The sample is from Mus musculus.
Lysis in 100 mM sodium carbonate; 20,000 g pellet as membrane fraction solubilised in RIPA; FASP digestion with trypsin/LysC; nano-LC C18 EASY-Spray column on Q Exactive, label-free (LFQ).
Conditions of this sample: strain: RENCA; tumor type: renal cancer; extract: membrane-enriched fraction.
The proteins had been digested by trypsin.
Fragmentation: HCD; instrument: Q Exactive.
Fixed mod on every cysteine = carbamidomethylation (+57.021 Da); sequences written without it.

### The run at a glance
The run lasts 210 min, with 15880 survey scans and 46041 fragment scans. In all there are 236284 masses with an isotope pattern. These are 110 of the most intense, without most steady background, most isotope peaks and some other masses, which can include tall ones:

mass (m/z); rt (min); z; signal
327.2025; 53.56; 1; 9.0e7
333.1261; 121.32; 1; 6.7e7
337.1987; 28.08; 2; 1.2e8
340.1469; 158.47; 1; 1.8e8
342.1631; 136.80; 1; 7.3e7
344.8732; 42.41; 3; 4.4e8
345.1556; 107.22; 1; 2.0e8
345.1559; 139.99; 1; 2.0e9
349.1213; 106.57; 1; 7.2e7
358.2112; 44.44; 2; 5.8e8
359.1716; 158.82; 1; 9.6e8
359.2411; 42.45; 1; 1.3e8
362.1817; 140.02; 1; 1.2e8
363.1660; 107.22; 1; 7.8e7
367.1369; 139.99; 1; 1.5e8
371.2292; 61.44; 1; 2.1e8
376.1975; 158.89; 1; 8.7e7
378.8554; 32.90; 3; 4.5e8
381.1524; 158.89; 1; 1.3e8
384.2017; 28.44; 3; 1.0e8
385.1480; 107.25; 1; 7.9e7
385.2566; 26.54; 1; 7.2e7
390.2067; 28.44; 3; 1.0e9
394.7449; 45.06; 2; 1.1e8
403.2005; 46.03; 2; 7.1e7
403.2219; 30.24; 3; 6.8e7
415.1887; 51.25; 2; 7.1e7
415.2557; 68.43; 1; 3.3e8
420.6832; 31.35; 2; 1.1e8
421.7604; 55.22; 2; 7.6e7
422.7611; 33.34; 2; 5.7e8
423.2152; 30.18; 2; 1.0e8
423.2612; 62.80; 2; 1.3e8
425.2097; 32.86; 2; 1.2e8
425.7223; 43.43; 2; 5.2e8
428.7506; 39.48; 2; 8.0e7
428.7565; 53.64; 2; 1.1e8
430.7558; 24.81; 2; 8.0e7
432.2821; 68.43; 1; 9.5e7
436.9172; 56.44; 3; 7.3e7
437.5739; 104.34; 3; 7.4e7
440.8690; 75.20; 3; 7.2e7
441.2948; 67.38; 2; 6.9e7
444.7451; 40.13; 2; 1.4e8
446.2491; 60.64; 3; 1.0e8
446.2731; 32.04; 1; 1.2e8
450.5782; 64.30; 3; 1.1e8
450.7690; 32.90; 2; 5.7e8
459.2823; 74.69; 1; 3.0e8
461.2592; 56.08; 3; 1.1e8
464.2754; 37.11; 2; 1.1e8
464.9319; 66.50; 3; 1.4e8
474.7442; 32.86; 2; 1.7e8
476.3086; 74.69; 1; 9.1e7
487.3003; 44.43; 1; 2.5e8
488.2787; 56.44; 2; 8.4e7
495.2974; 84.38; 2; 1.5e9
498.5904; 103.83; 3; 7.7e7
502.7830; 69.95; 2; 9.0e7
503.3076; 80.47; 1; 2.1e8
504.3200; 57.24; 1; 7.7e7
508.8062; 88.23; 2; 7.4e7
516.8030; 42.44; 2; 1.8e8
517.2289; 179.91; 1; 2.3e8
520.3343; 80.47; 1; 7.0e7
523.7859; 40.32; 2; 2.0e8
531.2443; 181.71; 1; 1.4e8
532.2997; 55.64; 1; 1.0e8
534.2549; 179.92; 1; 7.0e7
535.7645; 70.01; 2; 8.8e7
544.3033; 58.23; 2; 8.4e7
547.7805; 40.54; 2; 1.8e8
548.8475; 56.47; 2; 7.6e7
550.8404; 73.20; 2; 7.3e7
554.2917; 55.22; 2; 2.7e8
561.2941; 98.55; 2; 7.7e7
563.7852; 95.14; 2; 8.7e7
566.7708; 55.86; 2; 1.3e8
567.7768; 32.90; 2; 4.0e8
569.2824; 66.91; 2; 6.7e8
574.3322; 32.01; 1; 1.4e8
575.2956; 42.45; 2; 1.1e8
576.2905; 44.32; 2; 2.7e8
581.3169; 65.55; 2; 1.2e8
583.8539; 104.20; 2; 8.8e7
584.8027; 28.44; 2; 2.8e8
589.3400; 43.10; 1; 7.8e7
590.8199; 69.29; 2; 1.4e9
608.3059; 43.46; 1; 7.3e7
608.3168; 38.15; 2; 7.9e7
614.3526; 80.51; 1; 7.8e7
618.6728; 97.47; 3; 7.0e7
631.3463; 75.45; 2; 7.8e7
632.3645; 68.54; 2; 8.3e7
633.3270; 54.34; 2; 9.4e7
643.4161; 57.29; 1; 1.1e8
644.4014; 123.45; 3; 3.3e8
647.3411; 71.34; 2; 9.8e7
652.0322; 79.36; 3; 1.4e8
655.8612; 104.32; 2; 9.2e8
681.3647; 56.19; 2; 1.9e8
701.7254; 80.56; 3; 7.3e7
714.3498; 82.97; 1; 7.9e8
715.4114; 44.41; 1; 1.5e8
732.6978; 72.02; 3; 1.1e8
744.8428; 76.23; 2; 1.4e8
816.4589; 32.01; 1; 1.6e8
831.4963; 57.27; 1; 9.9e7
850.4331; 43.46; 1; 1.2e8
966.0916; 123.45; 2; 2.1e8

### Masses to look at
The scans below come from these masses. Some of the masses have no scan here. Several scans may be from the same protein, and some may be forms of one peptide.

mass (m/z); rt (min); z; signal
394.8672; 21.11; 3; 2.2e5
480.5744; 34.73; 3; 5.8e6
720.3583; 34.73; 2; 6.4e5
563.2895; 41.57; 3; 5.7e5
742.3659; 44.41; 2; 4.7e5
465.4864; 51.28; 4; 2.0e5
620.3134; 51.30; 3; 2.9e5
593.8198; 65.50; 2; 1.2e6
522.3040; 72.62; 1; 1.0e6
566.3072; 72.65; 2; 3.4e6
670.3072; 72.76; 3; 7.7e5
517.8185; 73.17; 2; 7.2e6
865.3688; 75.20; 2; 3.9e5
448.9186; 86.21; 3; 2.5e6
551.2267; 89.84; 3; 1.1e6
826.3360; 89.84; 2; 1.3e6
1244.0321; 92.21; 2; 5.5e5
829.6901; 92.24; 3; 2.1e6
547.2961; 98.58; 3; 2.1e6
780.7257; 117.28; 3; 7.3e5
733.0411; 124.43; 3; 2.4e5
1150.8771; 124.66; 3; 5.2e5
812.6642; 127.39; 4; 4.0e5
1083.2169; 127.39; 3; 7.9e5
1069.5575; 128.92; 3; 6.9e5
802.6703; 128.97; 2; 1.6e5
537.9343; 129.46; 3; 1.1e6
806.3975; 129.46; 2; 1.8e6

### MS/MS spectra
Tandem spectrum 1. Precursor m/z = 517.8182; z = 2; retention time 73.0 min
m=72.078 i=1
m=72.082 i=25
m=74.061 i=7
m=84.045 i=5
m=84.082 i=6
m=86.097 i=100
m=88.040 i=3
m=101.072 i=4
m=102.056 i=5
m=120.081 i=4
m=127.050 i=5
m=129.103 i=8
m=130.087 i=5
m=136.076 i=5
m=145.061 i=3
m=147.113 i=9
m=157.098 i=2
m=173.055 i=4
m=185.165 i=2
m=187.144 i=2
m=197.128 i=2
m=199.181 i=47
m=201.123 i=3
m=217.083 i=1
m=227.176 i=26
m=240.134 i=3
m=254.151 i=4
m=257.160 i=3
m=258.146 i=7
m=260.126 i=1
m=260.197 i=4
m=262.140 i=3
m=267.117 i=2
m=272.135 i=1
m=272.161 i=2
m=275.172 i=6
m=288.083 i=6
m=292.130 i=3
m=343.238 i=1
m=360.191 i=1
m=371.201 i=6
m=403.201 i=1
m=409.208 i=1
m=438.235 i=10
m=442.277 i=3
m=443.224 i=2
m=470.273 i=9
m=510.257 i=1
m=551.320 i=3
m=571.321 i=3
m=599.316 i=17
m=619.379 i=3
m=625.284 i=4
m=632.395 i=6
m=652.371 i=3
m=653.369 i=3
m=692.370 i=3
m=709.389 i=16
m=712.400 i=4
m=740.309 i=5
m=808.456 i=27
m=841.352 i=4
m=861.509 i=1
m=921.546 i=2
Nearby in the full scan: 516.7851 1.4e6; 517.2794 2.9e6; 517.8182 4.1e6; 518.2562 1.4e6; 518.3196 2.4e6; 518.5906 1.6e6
Proposed sequence: LLVGTLYQK
Confidence: almost certain, 99%
Source protein: Serum paraoxonase/arylesterase 2 (Pon2, Q62086)
Matched peaks:
72.08,Imm-V
74.06,Imm-T
84.05,Imm-Q-NH3
84.08,Imm-K-NH3
86.10,Imm-L/I
101.07,Imm-Q
129.10,y1-H2O
130.09,y1-NH3
136.08,Imm-Y
147.11,y1
157.10,int. VG
199.18,a2
227.18,b2
254.15,int. GTL-H2O
257.16,y2-H2O
258.15,y2-NH3
272.16,int. GTL
275.17,y2
292.13,int. YQ
438.24,y3
551.32,y4
652.37,y5
692.37,y6-NH3
709.39,y6
808.46,y7
921.55,y8

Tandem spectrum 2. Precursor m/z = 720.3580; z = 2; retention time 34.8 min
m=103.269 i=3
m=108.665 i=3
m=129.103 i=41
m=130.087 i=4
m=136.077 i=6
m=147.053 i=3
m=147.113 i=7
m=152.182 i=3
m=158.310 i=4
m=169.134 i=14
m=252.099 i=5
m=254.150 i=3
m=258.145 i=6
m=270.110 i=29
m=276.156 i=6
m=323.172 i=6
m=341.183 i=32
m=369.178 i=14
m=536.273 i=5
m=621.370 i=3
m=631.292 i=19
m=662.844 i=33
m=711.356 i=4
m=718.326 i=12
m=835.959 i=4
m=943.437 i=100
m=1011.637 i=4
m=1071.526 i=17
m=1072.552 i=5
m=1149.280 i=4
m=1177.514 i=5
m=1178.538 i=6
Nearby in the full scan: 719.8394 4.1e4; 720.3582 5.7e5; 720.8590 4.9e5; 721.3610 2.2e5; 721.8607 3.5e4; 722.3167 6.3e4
Proposed sequence: DGPVKPQSPEEEK
Confidence: almost certain, 99%
Source protein: Zinc transporter SLC39A7 (Slc39a7, Q31125)
Matched peaks:
129.10,y1-H2O
130.09,y1-NH3
147.11,y1
252.10,b3-H2O
254.15,int. GPV
258.15,y2-H2O
270.11,b3
276.16,y2
341.18,a4
369.18,b4
536.27,y9 2+
631.29,y5
662.84,y12 2+
711.36,precursor-H2O 2+
718.33,y6
943.44,y8
1071.53,y9

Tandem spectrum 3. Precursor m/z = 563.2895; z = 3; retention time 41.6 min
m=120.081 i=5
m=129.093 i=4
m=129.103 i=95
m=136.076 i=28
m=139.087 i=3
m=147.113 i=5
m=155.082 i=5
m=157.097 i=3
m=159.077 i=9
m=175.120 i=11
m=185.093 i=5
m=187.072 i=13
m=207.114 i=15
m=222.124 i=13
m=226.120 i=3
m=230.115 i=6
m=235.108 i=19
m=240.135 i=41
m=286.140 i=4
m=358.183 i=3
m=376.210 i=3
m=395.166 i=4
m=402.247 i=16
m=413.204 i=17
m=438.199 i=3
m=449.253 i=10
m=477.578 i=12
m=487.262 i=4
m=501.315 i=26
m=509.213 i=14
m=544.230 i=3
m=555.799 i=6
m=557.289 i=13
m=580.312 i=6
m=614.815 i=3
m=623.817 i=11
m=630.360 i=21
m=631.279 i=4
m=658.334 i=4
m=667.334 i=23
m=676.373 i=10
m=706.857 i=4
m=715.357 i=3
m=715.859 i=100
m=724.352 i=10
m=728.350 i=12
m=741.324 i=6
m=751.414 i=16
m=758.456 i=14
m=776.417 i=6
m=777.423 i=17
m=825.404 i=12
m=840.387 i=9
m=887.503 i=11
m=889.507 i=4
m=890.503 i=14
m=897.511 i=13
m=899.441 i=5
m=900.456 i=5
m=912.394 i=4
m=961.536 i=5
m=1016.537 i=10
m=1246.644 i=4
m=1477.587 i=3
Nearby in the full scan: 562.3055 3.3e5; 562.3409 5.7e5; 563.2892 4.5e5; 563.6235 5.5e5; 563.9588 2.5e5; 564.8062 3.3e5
Proposed sequence: EKPSTEEEKEVGGLR
Confidence: almost certain, 99%
Source protein: Zinc transporter SLC39A7 (Slc39a7, Q31125)
Matched peaks:
129.10,int. VG-CO
157.10,int. VG
175.12,y1
185.09,int. PS
240.14,b2-H2O
286.14,int. PST
402.25,y4
477.58,y13 3+
501.32,y5
544.23,int. PSTEE
557.29,precursor-H2O 3+
614.82,y11-H2O 2+
623.82,y11 2+
630.36,y6
658.33,y12-H2O 2+
667.33,y12 2+
706.86,y13-H2O 2+
715.86,y13 2+
758.46,y7
887.50,y8
912.39,b8-H2O
1016.54,y9
1246.64,y11

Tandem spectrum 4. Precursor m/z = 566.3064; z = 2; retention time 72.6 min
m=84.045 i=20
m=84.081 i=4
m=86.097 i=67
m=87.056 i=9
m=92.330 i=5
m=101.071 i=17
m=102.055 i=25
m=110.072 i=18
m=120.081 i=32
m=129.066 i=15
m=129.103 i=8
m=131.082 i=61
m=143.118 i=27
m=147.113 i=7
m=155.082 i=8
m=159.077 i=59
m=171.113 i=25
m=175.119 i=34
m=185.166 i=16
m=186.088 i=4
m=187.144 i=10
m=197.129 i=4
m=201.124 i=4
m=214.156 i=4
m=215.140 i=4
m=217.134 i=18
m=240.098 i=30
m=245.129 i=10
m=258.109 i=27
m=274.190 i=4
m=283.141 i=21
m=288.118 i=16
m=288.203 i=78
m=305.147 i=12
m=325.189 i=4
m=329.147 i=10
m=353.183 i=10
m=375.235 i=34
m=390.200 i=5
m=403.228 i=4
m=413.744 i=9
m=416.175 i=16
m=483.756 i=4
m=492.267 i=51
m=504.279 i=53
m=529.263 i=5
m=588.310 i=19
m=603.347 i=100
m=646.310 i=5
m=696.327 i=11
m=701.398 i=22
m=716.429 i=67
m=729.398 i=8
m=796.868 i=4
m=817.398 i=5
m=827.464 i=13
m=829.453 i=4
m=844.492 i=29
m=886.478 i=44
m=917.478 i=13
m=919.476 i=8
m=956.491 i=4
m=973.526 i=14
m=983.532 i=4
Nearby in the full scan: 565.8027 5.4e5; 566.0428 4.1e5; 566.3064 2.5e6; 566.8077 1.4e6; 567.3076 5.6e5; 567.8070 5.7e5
Proposed sequence: SAEQIVESIR
Confidence: almost certain, 99%
Source protein: Protein SCO2 homolog, mitochondrial (Sco2, Q8VCL2)
Matched peaks:
84.05,Imm-E-H2O
86.10,Imm-L/I
101.07,Imm-Q
102.06,Imm-E
131.08,a2
159.08,b2
175.12,y1
201.12,int. SI
240.10,int. EQ-H2O
258.11,int. EQ
288.12,b3
288.20,y2
329.15,int. AEQ
375.24,y3
413.74,y7-H2O 2+
416.18,b4
504.28,y4
529.26,b5
603.35,y5
716.43,y6
827.46,y7-NH3
844.49,y7
973.53,y8
Probable second peptide in the scan: FPGQLNADLR (2+, m/z 565.80): b2 245.13, y3 403.23, y5 588.31, y6 701.40, y7 829.45, y8 886.48, b9 956.49, y9 983.53

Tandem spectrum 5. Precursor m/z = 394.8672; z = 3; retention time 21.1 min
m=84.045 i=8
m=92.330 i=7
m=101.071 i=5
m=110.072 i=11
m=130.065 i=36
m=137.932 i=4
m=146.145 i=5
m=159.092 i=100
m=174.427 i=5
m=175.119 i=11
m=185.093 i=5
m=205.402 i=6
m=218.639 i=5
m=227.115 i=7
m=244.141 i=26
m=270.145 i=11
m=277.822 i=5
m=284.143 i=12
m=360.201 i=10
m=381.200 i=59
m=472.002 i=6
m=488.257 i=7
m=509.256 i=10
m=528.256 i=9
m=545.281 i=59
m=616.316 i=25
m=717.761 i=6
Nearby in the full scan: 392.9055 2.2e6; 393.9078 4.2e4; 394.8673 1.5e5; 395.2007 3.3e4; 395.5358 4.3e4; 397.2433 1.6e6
Proposed sequence: SRHWAGQGQR
Confidence: almost certain, 99%
Source protein: Protein SCO2 homolog, mitochondrial (Sco2, Q8VCL2)
Matched peaks:
84.05,Imm-Q-NH3
101.07,Imm-Q
110.07,Imm-H
159.09,Imm-W
175.12,y1
227.12,b2-NH3
244.14,b2
284.14,b4 2+
360.20,y3
381.20,b3
488.26,y4
528.26,y5-NH3
545.28,y5
616.32,y6

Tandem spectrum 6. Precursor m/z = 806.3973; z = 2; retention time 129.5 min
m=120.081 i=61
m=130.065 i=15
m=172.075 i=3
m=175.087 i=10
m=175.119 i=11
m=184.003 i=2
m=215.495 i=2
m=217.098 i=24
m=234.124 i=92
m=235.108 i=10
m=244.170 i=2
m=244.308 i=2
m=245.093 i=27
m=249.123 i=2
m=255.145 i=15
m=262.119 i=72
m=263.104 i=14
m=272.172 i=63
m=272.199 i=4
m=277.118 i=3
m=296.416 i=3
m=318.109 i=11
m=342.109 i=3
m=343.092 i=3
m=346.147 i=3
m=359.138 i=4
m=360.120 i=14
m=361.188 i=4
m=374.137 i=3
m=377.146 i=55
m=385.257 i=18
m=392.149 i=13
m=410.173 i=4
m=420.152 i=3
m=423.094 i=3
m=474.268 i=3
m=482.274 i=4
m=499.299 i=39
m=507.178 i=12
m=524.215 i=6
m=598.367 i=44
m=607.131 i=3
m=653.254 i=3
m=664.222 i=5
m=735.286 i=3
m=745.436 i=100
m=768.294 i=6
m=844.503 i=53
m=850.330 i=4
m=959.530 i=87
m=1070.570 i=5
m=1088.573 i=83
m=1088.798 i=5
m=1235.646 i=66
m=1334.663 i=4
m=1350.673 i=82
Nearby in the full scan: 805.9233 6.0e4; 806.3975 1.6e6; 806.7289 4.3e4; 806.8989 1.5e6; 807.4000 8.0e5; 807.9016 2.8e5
Proposed sequence: NFDFEDVFVNIPR
Confidence: almost certain, 99%
Source protein: NADH dehydrogenase [ubiquinone] 1 alpha subcomplex subunit 9, mitochondrial (Ndufa9, Q9DC69)
Matched peaks:
120.08,Imm-F
175.12,y1
234.12,a2
235.11,int. FD-CO
245.09,b2-NH3
249.12,int. FE-CO
255.15,y2-NH3
262.12,b2
263.10,int. FD
272.17,y2
277.12,int. FE
359.14,b3-H2O
360.12,b3-NH3
361.19,int. FVN
374.14,int. DFE-H2O
377.15,b3
385.26,y3
392.15,int. DFE
410.17,int. FDF
474.27,int. FVNI
482.27,y4-NH3
499.30,y4
524.22,b4
598.37,y5
653.25,b5
745.44,y6
844.50,y7
850.33,b7-NH3
959.53,y8
1070.57,y9-H2O
1088.57,y9
1235.65,y10
1350.67,y11

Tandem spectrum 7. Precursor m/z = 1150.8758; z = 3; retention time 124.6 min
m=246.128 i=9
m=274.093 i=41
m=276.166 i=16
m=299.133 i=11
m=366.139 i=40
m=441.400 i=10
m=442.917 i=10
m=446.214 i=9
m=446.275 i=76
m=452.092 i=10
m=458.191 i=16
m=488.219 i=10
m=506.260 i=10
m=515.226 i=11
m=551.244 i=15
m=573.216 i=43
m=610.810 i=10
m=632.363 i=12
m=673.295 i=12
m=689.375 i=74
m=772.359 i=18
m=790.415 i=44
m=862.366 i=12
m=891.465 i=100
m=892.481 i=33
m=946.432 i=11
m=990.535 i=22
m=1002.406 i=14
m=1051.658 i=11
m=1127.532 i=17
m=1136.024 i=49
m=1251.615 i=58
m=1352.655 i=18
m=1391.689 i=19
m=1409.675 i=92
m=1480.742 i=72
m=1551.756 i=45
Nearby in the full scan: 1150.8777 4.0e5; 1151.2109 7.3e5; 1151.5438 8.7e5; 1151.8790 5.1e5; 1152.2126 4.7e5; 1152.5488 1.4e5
Proposed sequence: SFSQTVSAVCLPSASDDFAAGTTCVTTGWGLTR
Confidence: highly likely, 90%
Source protein: Chymotrypsinogen A (P00766, Bos taurus), a common contaminant
Matched peaks:
276.17,y2
446.28,y4
458.19,int. PSASD
551.24,b5
573.22,int. PSASDD
632.36,y5
689.38,y6
790.42,y7
891.47,y8
990.54,y9
1136.02,y22 2+
1251.62,y11
1352.66,y12
1391.69,y13-H2O
1409.68,y13
1480.74,y14
1551.76,y15

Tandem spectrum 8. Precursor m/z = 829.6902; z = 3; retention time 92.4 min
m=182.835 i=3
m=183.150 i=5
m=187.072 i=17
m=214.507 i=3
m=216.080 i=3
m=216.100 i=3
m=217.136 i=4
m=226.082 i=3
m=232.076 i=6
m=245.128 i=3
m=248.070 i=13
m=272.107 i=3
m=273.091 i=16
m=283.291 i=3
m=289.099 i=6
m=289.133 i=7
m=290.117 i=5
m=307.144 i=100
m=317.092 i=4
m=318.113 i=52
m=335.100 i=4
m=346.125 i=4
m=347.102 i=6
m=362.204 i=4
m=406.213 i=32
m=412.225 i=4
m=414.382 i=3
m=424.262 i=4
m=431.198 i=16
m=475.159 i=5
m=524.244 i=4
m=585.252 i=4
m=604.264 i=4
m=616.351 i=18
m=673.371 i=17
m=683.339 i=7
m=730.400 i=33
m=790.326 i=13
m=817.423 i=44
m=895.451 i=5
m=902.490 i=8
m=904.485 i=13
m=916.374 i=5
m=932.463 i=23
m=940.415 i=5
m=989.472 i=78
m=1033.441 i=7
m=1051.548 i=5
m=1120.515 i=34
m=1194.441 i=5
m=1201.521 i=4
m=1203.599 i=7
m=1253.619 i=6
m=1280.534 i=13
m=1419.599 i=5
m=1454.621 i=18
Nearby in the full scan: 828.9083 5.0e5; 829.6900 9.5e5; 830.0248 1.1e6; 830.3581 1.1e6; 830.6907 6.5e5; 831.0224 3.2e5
Proposed sequence: DAMICAGASGVSSCMGDSGGPLVCK
Confidence: almost certain, 99%
Source protein: Chymotrypsinogen A (P00766, Bos taurus), a common contaminant
Matched peaks:
187.07,b2
216.10,int. GAS
232.08,int. CA
248.07,int. SC
289.10,int. CAG
289.13,y2-H2O
290.12,a3
307.14,y2
317.09,int. SSC-H2O
318.11,b3
335.10,int. SSC
406.21,y3
431.20,b4
616.35,y5
673.37,y6
730.40,y7
790.33,b8
817.42,y8
916.37,b10-H2O
932.46,y9
940.42,y20-NH3 2+
989.47,y10
1033.44,b11
1120.52,y11
1280.53,y12
1454.62,y14

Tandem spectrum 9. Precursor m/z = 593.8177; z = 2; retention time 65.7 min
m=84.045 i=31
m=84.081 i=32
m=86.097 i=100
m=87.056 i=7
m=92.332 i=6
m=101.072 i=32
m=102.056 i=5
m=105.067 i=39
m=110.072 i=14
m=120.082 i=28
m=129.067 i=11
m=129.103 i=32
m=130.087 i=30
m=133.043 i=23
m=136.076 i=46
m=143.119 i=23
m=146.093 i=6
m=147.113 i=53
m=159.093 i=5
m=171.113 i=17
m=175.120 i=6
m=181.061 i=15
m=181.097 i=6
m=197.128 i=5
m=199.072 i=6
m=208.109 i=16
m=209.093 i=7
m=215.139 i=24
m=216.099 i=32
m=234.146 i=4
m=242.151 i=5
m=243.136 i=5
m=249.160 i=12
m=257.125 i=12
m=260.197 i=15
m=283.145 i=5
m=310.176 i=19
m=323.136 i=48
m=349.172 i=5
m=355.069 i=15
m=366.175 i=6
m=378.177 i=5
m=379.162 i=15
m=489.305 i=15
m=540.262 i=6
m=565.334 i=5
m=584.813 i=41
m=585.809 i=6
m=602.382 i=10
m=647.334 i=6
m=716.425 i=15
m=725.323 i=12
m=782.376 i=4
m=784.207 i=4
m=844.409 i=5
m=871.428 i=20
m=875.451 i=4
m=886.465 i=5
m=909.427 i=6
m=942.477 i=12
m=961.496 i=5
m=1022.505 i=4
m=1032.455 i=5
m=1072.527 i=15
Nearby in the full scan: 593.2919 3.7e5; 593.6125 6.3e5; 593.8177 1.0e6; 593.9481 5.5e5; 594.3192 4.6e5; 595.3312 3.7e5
Proposed sequence: QPNMNLTQLK
Confidence: almost certain, 99%
Source protein: Serum paraoxonase/arylesterase 2 (Pon2, Q62086)
Matched peaks:
84.05,Imm-Q-NH3
84.08,Imm-K-NH3
86.10,Imm-L/I
87.06,Imm-N
101.07,a1
129.10,y1-H2O
130.09,y1-NH3
147.11,y1
208.11,b2-H2O
209.09,b2-NH3
260.20,y2
323.14,b3-NH3
489.31,y4
584.81,precursor-H2O 2+
602.38,y5
716.43,y6
909.43,b8-H2O
961.50,y8
1022.51,b9-H2O

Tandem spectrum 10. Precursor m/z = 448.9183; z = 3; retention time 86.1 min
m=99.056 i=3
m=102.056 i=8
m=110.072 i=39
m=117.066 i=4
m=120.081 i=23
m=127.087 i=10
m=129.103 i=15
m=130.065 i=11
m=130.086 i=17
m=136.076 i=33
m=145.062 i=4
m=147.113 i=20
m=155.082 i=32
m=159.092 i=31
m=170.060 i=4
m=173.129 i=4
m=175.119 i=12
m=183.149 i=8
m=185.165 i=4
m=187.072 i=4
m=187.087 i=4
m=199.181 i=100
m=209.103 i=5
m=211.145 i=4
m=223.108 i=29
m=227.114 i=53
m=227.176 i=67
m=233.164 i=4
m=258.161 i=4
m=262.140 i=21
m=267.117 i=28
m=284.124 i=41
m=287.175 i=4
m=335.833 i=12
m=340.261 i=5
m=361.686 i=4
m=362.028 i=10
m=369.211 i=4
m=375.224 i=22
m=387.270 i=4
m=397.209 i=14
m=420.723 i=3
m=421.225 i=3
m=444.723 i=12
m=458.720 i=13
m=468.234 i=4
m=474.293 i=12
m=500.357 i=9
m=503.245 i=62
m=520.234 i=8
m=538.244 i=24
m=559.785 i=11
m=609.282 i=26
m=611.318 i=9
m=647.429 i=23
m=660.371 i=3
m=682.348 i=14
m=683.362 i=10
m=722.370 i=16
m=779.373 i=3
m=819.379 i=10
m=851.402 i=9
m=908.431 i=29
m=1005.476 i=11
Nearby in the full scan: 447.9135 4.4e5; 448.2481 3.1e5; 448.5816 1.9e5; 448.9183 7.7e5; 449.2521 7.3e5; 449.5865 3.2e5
Proposed sequence: LLIPVTCEFPR
Confidence: highly likely, 90%
Source protein: Oncoprotein-induced transcript 3 protein (Oit3, Q8R4V5)
Matched peaks:
102.06,Imm-E
120.08,Imm-F
175.12,y1
199.18,a2
227.18,b2
335.83,y8 3+
340.26,b3
503.25,y8 2+
559.79,y9 2+
908.43,y7
1005.48,y8

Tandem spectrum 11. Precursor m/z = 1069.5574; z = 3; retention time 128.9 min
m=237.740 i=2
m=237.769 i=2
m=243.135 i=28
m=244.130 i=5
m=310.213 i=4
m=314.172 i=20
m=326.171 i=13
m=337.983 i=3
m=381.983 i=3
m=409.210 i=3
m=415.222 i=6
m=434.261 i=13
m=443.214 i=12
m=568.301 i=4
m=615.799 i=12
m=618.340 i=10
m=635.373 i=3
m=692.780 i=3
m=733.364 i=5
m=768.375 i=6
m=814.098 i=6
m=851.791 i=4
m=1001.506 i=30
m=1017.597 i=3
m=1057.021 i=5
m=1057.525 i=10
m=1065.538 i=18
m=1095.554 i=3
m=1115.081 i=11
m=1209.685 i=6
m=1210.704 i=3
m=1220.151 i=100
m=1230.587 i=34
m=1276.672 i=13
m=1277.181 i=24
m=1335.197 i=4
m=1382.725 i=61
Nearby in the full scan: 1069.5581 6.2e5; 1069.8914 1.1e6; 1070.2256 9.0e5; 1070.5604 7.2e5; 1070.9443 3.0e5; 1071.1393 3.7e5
Proposed sequence: LEAEPDLPLVQPVFITVDPERDDVAAMAR
Confidence: highly likely, 90%
Source protein: Protein SCO2 homolog, mitochondrial (Sco2, Q8VCL2)
Matched peaks:
243.14,b2
310.21,int. PLV
314.17,b3
326.17,int. PDL
415.22,a4
443.21,b4
615.80,y11 2+
618.34,y6
635.37,int. PDLPLV
733.36,y7
768.38,b7
1001.51,y18 2+
1057.02,y19-NH3 2+
1057.53,y19-NH3 2+ iso1
1065.54,y19 2+
1115.08,y20 2+
1220.15,y22 2+
1230.59,y11
1276.67,y23 2+
1277.18,y23 2+ iso1
1382.73,y25 2+

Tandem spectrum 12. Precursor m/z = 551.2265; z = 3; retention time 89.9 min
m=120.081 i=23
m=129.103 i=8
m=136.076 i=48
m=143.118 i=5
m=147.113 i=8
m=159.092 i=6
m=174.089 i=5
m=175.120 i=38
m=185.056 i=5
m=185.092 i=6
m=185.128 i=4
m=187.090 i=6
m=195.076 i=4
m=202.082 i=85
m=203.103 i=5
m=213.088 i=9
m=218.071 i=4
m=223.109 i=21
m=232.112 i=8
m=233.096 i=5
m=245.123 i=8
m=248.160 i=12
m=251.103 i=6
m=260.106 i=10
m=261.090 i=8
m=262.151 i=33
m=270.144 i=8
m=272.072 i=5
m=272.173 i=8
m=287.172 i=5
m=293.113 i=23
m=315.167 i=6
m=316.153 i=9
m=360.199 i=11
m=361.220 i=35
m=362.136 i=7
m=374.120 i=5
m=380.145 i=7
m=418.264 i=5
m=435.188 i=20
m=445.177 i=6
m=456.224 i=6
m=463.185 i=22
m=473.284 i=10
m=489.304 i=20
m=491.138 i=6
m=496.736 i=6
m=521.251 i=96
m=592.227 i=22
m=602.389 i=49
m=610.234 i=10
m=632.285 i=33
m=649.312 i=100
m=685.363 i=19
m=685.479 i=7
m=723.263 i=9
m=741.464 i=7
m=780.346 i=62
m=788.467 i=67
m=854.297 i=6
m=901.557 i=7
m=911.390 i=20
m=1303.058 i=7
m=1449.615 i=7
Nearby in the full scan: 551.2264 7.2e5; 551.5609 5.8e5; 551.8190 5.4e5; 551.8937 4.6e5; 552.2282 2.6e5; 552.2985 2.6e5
Proposed sequence: ETSYEMMMQCVSR
Confidence: almost certain, 99%
Source protein: Mitochondrial carrier homolog 1 (Mtch1, Q791T5)
Matched peaks:
136.08,Imm-Y
175.12,y1
203.10,a2
213.09,b2-H2O
223.11,int. SY-CO
232.11,int. MQ-CO
233.10,int. EM-CO
245.12,y2-NH3
251.10,int. SY
260.11,int. MQ
261.09,int. EM
262.15,y2
293.11,int. YE
316.15,y5-H2O 2+
361.22,y3
362.14,int. SYE-H2O
380.15,int. SYE
463.19,b4-H2O
521.25,y4
592.23,b5-H2O
610.23,b5
632.29,y5-NH3
649.31,y5
723.26,b6-H2O
780.35,y6
854.30,b7-H2O
911.39,y7

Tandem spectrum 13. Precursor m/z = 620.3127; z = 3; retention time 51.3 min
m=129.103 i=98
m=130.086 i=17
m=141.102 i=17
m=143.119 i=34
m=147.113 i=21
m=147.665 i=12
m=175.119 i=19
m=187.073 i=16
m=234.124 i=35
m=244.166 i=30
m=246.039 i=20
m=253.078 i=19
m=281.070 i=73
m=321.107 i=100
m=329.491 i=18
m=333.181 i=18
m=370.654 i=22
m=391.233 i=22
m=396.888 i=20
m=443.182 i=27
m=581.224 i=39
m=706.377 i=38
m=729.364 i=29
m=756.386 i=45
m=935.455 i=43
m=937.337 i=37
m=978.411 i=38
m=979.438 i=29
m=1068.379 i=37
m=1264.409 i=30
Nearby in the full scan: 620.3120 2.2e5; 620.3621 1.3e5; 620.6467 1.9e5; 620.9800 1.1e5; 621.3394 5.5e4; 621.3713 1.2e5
Proposed sequence: GKKPTEDPANDTVDFPK
Confidence: highly likely, 90%
Source protein: Catenin delta-1 (Ctnnd1, P30999)
Matched peaks:
129.10,y1-H2O
130.09,y1-NH3
147.11,y1
244.17,y2
391.23,y3
706.38,y6
756.39,b7
935.46,y8

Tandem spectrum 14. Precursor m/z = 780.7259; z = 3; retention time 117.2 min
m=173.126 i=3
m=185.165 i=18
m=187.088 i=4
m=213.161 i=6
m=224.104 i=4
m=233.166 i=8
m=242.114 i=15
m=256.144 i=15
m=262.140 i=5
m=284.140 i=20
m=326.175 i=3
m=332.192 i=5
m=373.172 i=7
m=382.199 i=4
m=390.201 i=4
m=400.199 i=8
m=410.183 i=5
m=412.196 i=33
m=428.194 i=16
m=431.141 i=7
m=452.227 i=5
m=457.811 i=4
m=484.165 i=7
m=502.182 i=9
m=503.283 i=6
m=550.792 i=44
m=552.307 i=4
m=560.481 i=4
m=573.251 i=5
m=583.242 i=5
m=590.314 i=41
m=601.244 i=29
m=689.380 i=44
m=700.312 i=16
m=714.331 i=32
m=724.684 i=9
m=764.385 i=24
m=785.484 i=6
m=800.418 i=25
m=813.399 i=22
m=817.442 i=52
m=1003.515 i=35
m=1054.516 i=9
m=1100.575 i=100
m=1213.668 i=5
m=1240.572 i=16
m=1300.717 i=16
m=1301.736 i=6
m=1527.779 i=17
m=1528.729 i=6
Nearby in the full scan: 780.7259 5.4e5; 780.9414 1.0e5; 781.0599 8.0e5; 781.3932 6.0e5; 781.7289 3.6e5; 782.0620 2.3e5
Proposed sequence: IVN(+0.98)GEEAVPGSWPWQVSLQDK
Confidence: highly likely, 90%
Source protein: Chymotrypsinogen A (P00766, Bos taurus), a common contaminant
Matched peaks:
185.17,a2
187.09,y3-NH3 2+
213.16,b2
224.10,int. PGS-H2O
242.11,int. PGS
256.14,int. WP-CO
262.14,y2
284.14,int. WP
373.17,y3-NH3
390.20,y3
412.20,int. PWQ
428.19,int. PGSW
431.14,int. N(+0.98)GEE
503.28,y4
550.79,y9 2+
590.31,y5
689.38,y6
714.33,b7
764.39,y13 2+
800.42,y7-NH3
813.40,b8
817.44,y7
1003.52,y8
1054.52,b11
1100.58,y9
1240.57,b12
1527.78,y13

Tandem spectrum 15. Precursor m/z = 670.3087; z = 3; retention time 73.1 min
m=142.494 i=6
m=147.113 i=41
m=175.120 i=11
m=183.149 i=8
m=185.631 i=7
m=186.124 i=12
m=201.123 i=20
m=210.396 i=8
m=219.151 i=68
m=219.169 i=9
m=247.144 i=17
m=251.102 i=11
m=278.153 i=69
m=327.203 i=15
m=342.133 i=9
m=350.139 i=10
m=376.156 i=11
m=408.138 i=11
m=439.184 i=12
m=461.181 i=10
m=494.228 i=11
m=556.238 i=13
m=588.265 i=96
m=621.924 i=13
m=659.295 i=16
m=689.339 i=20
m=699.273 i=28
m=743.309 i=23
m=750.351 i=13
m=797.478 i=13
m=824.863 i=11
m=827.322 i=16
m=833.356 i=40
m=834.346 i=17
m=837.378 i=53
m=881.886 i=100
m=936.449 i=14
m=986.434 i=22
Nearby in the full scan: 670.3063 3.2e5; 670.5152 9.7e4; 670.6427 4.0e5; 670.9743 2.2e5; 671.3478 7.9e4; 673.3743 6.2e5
Proposed sequence: VFPPDEMEQVSNKDDMK
Confidence: highly likely, 90%
Source protein: Mitochondrial carrier homolog 1 (Mtch1, Q791T5)
Matched peaks:
147.11,y1
219.15,a2
247.14,b2
278.15,y2
342.13,int. PDE
376.16,y3-NH3
439.18,int. PPDE
588.27,y10-H2O 2+
750.35,y6
833.36,y14 2+
837.38,y7
881.89,y15 2+
936.45,y8

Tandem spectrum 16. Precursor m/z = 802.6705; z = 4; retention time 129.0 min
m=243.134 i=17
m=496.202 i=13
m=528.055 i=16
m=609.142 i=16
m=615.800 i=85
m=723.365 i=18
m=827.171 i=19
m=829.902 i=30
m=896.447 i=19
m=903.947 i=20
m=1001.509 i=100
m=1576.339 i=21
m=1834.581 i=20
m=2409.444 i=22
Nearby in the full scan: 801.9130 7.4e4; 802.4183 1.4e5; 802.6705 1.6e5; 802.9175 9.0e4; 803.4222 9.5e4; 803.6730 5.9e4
Proposed sequence: LEAEPDLPLVQPVFITVDPERDDVAAMAR picked at isotope +1
Confidence: about even, 60%
Source protein: Protein SCO2 homolog, mitochondrial (Sco2, Q8VCL2), if the peptide is right
Matched peaks:
243.13,b2
615.80,y11 2+
829.90,y15 2+
1001.51,y18 2+

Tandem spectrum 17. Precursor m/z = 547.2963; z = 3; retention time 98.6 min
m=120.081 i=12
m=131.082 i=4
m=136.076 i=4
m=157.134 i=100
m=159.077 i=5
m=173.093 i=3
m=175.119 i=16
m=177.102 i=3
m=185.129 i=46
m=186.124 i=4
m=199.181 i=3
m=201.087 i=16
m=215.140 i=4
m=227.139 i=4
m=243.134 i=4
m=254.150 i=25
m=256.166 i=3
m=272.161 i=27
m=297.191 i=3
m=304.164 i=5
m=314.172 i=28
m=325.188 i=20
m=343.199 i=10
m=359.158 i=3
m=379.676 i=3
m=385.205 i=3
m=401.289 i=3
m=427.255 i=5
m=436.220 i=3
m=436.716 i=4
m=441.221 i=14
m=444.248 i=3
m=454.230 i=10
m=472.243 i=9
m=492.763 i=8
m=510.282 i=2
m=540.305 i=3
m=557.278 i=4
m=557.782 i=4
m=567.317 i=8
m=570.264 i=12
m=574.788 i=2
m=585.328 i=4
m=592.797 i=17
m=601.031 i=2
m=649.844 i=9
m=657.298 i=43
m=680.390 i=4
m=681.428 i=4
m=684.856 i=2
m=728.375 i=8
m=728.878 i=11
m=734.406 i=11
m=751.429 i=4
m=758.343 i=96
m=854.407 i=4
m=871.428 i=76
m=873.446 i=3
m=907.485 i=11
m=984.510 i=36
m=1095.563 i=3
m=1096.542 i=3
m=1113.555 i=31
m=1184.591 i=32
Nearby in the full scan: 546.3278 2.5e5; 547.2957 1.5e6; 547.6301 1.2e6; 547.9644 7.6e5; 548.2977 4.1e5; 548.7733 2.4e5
Proposed sequence: ALSAIAELLTSEHER
Confidence: almost certain, 99%
Source protein: Catenin delta-1 (Ctnnd1, P30999)
Matched peaks:
131.08,int. SA-CO
157.13,a2
159.08,int. SA
173.09,int. AE-CO
175.12,y1
185.13,b2
201.09,int. AE
215.14,int. LT
243.13,int. EL
254.15,b3-H2O
256.17,int. AIA
272.16,b3
304.16,y2
314.17,int. IAE
325.19,b4-H2O
343.20,b4
379.68,y6 2+
427.26,int. IAEL
436.22,y7 2+
441.22,y3
492.76,y8 2+
557.28,y9 2+
557.78,y9 2+ iso1
570.26,y4
592.80,y10 2+
657.30,y5
684.86,y12 2+
728.38,y13 2+
728.88,y13 2+ iso1
751.43,b8-H2O
758.34,y6
854.41,y7-NH3
871.43,y7
984.51,y8
1113.56,y9
1184.59,y10

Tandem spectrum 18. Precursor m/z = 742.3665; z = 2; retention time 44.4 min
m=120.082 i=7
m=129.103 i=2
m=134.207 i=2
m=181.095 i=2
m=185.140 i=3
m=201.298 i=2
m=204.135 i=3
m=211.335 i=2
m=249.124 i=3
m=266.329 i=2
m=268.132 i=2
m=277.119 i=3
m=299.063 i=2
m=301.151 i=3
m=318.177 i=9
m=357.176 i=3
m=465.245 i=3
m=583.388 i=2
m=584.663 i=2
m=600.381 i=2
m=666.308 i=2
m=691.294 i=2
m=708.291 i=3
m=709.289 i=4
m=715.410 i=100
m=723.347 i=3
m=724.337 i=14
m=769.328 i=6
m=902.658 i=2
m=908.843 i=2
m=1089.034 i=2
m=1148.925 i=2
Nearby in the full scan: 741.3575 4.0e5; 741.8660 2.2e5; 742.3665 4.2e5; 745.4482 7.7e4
Proposed sequence: KIASISDVCESM(+15.99)K
Confidence: about even, 60%
Source protein: Hepatocyte nuclear factor 4-gamma (Hnf4g, Q9WUU6), if the peptide is right
Matched peaks:
129.10,y1-H2O
277.12,y2-NH3
600.38,b6
715.41,b7
769.33,y6

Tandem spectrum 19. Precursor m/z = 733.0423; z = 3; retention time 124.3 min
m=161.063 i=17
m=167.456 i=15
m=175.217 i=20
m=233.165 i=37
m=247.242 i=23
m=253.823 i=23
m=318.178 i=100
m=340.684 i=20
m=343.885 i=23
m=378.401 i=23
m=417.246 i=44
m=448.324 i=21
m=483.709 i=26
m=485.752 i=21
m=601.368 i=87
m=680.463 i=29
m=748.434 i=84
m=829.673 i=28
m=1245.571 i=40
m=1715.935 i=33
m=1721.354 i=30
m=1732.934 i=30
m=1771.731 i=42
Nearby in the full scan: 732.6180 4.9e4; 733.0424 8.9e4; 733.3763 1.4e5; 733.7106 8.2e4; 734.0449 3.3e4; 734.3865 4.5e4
Proposed sequence: FLGLTETANNDCLFAIVGNK
Confidence: about even, 60%
Source protein: Ras-related protein Rab-20 (Rab20, P35295), if the peptide is right
Matched peaks:
233.17,a2
318.18,b3
417.25,y4
601.37,y6
748.43,y7

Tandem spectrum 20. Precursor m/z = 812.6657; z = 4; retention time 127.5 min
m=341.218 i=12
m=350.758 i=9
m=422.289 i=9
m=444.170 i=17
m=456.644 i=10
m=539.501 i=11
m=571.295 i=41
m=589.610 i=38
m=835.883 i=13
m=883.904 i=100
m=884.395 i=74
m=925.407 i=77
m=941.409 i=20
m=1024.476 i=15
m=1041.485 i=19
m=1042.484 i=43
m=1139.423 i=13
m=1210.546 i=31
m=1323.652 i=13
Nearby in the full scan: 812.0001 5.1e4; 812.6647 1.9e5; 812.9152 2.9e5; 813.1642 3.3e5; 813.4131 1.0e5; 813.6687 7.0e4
Proposed sequence: VLQLGTLVDNLSIDPSSGDIWVGCHPNGQR
Confidence: highly likely, 90%
Source protein: Serum paraoxonase/arylesterase 2 (Pon2, Q62086)
Matched peaks:
341.22,b3
444.17,int. PSSGD
571.30,y5
589.61,y16 3+
883.90,y16 2+
925.41,y8
941.41,y17 2+
1024.48,y9
1041.49,y19 2+
1210.55,y10
1323.65,y11

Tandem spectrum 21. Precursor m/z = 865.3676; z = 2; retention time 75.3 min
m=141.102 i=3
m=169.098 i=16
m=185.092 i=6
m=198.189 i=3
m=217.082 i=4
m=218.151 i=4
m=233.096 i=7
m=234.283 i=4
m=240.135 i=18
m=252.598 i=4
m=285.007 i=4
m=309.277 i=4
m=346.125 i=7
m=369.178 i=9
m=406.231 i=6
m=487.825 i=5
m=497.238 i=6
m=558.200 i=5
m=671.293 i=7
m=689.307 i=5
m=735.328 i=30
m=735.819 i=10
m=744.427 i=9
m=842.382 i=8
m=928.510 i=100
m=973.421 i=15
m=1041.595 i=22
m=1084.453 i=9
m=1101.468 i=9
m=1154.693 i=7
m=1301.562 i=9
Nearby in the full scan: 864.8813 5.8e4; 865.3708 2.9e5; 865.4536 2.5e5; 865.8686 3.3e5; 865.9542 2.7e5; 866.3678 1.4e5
Proposed sequence: EMPAAEQMCFETSAK
Confidence: almost certain, 99%
Source protein: Ras-related protein Rab-20 (Rab20, P35295)
Matched peaks:
218.15,y2
233.10,a2
240.14,int. PAA
369.18,int. PAAE
406.23,y4
497.24,int. PAAEQ
735.33,y13 2+
842.38,y7
973.42,y8
1084.45,y9-NH3
1101.47,y9
1301.56,y11
Probable second peptide in the scan: ETSEELLPSPTATQVK (2+, m/z 865.45): b6 689.31, y7 744.43, y9 928.51, y10 1041.60, y11 1154.69

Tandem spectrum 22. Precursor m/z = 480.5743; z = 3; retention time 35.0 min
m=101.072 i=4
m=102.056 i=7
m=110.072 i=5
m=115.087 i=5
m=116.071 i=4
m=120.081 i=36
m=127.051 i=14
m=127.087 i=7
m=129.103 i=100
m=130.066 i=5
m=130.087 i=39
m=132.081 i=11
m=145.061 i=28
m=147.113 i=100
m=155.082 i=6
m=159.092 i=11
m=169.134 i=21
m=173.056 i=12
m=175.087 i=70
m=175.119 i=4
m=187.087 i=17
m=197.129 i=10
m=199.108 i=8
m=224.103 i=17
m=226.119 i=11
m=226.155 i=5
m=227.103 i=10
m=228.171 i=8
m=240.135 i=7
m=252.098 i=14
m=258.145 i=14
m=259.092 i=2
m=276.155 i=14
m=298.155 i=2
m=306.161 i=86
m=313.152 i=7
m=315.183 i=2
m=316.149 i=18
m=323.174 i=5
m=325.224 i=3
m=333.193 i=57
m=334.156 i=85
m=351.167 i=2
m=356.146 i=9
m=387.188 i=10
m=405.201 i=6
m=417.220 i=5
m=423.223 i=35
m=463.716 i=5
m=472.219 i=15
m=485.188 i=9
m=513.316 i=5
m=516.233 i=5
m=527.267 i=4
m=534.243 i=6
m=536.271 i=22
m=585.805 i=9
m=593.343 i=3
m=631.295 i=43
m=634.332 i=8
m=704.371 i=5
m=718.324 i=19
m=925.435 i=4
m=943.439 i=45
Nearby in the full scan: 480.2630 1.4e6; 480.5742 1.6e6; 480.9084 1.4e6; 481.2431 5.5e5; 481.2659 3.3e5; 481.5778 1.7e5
Same neutral mass as scan 2, at another charge and at about the same time. The peaks in common include that scan's y1, y2, y5, y6, y8 and y9 2+.
Proposed sequence: DGPVKPQSPEEEK
Confidence: almost certain, 99%
Source protein: Zinc transporter SLC39A7 (Slc39a7, Q31125)
Matched peaks:
101.07,Imm-Q
102.06,Imm-E
129.10,y1-H2O
130.07,y2-NH3 2+
130.09,y1-NH3
145.06,a2
147.11,y1
173.06,b2
240.14,b5-H2O 2+
252.10,b3-H2O
258.15,y2-H2O
276.16,y2
313.15,int. PQS
316.15,y5 2+
325.22,int. PVK
351.17,b4-H2O
356.15,int. PEE
387.19,y3-H2O
405.20,y3
423.22,y11 3+
472.22,y8 2+
485.19,int. PEEE
516.23,y4-H2O
527.27,y9-H2O 2+
534.24,y4
536.27,y9 2+
585.81,y10 2+
631.30,y5
634.33,y11 2+
704.37,b7-H2O
718.32,y6
925.44,y8-H2O
943.44,y8

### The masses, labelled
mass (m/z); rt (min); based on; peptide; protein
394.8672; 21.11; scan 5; SRHWAGQGQR; Sco2
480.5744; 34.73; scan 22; DGPVKPQSPEEEK; Slc39a7
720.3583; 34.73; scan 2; DGPVKPQSPEEEK; Slc39a7
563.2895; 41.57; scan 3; EKPSTEEEKEVGGLR; Slc39a7
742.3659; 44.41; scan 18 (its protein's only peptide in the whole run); KIASISDVCESM(+15.99)K (uncertain); Hnf4g, if the peptide is right (rests on one peptide)
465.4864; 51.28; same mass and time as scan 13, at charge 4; GKKPTEDPANDTVDFPK; Ctnnd1
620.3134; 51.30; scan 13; GKKPTEDPANDTVDFPK; Ctnnd1
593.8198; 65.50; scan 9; QPNMNLTQLK; Pon2
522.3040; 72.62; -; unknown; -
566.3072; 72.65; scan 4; SAEQIVESIR; Sco2
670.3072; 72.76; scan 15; VFPPDEMEQVSNKDDMK; Mtch1
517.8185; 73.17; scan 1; LLVGTLYQK; Pon2
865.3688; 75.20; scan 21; EMPAAEQMCFETSAK; Rab20
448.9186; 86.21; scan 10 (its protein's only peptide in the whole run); LLIPVTCEFPR; Oit3 (rests on one peptide)
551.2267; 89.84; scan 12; ETSYEMMMQCVSR; Mtch1
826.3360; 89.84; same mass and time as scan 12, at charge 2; ETSYEMMMQCVSR; Mtch1
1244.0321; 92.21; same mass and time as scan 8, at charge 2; DAMICAGASGVSSCMGDSGGPLVCK; Chymotrypsinogen A (P00766) of Bos taurus, a contaminant
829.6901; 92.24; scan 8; DAMICAGASGVSSCMGDSGGPLVCK; Chymotrypsinogen A (P00766) of Bos taurus, a contaminant
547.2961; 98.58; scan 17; ALSAIAELLTSEHER; Ctnnd1
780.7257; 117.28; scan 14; IVN(+0.98)GEEAVPGSWPWQVSLQDK; Chymotrypsinogen A (P00766) of Bos taurus, a contaminant
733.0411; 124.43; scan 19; FLGLTETANNDCLFAIVGNK (uncertain); Rab20, if the peptide is right
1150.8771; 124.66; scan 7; SFSQTVSAVCLPSASDDFAAGTTCVTTGWGLTR; Chymotrypsinogen A (P00766) of Bos taurus, a contaminant
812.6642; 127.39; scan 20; VLQLGTLVDNLSIDPSSGDIWVGCHPNGQR; Pon2
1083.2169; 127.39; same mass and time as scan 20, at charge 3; VLQLGTLVDNLSIDPSSGDIWVGCHPNGQR; Pon2
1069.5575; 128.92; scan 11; LEAEPDLPLVQPVFITVDPERDDVAAMAR; Sco2
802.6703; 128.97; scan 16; LEAEPDLPLVQPVFITVDPERDDVAAMAR picked at isotope +1 (uncertain); Sco2, if the peptide is right
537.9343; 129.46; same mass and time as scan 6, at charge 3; NFDFEDVFVNIPR; Ndufa9
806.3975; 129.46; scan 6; NFDFEDVFVNIPR; Ndufa9

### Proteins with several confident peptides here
- Scans 1, 9 and 20: 3 peptides of Serum paraoxonase/arylesterase 2 (Pon2, Q62086). These scans cover residues 250-289 and 340-348 of its 354 residues.
- Scans 2, 3 and 22: 2 peptides of Zinc transporter SLC39A7 (Slc39a7, Q31125). These scans cover residues 280-294 and 305-317 of its 476 residues.
- Scans 4, 5 and 11: 3 peptides of Protein SCO2 homolog, mitochondrial (Sco2, Q8VCL2). These scans cover residues 32-41, 140-168 and 235-244 of its 255 residues. Scan 16 may belong here too.
- Scans 7, 8 and 14: 3 peptides of Chymotrypsinogen A (P00766, Bos taurus), a common contaminant. These scans cover residues 16-36, 113-145 and 178-202 of its 245 residues.
- Scans 12 and 15: 2 peptides of Mitochondrial carrier homolog 1 (Mtch1, Q791T5). These scans cover residues 172-188 and 197-209 of its 389 residues.
- Scans 13 and 17: 2 peptides of Catenin delta-1 (Ctnnd1, P30999). These scans cover residues 632-648 and 711-725 of its 938 residues.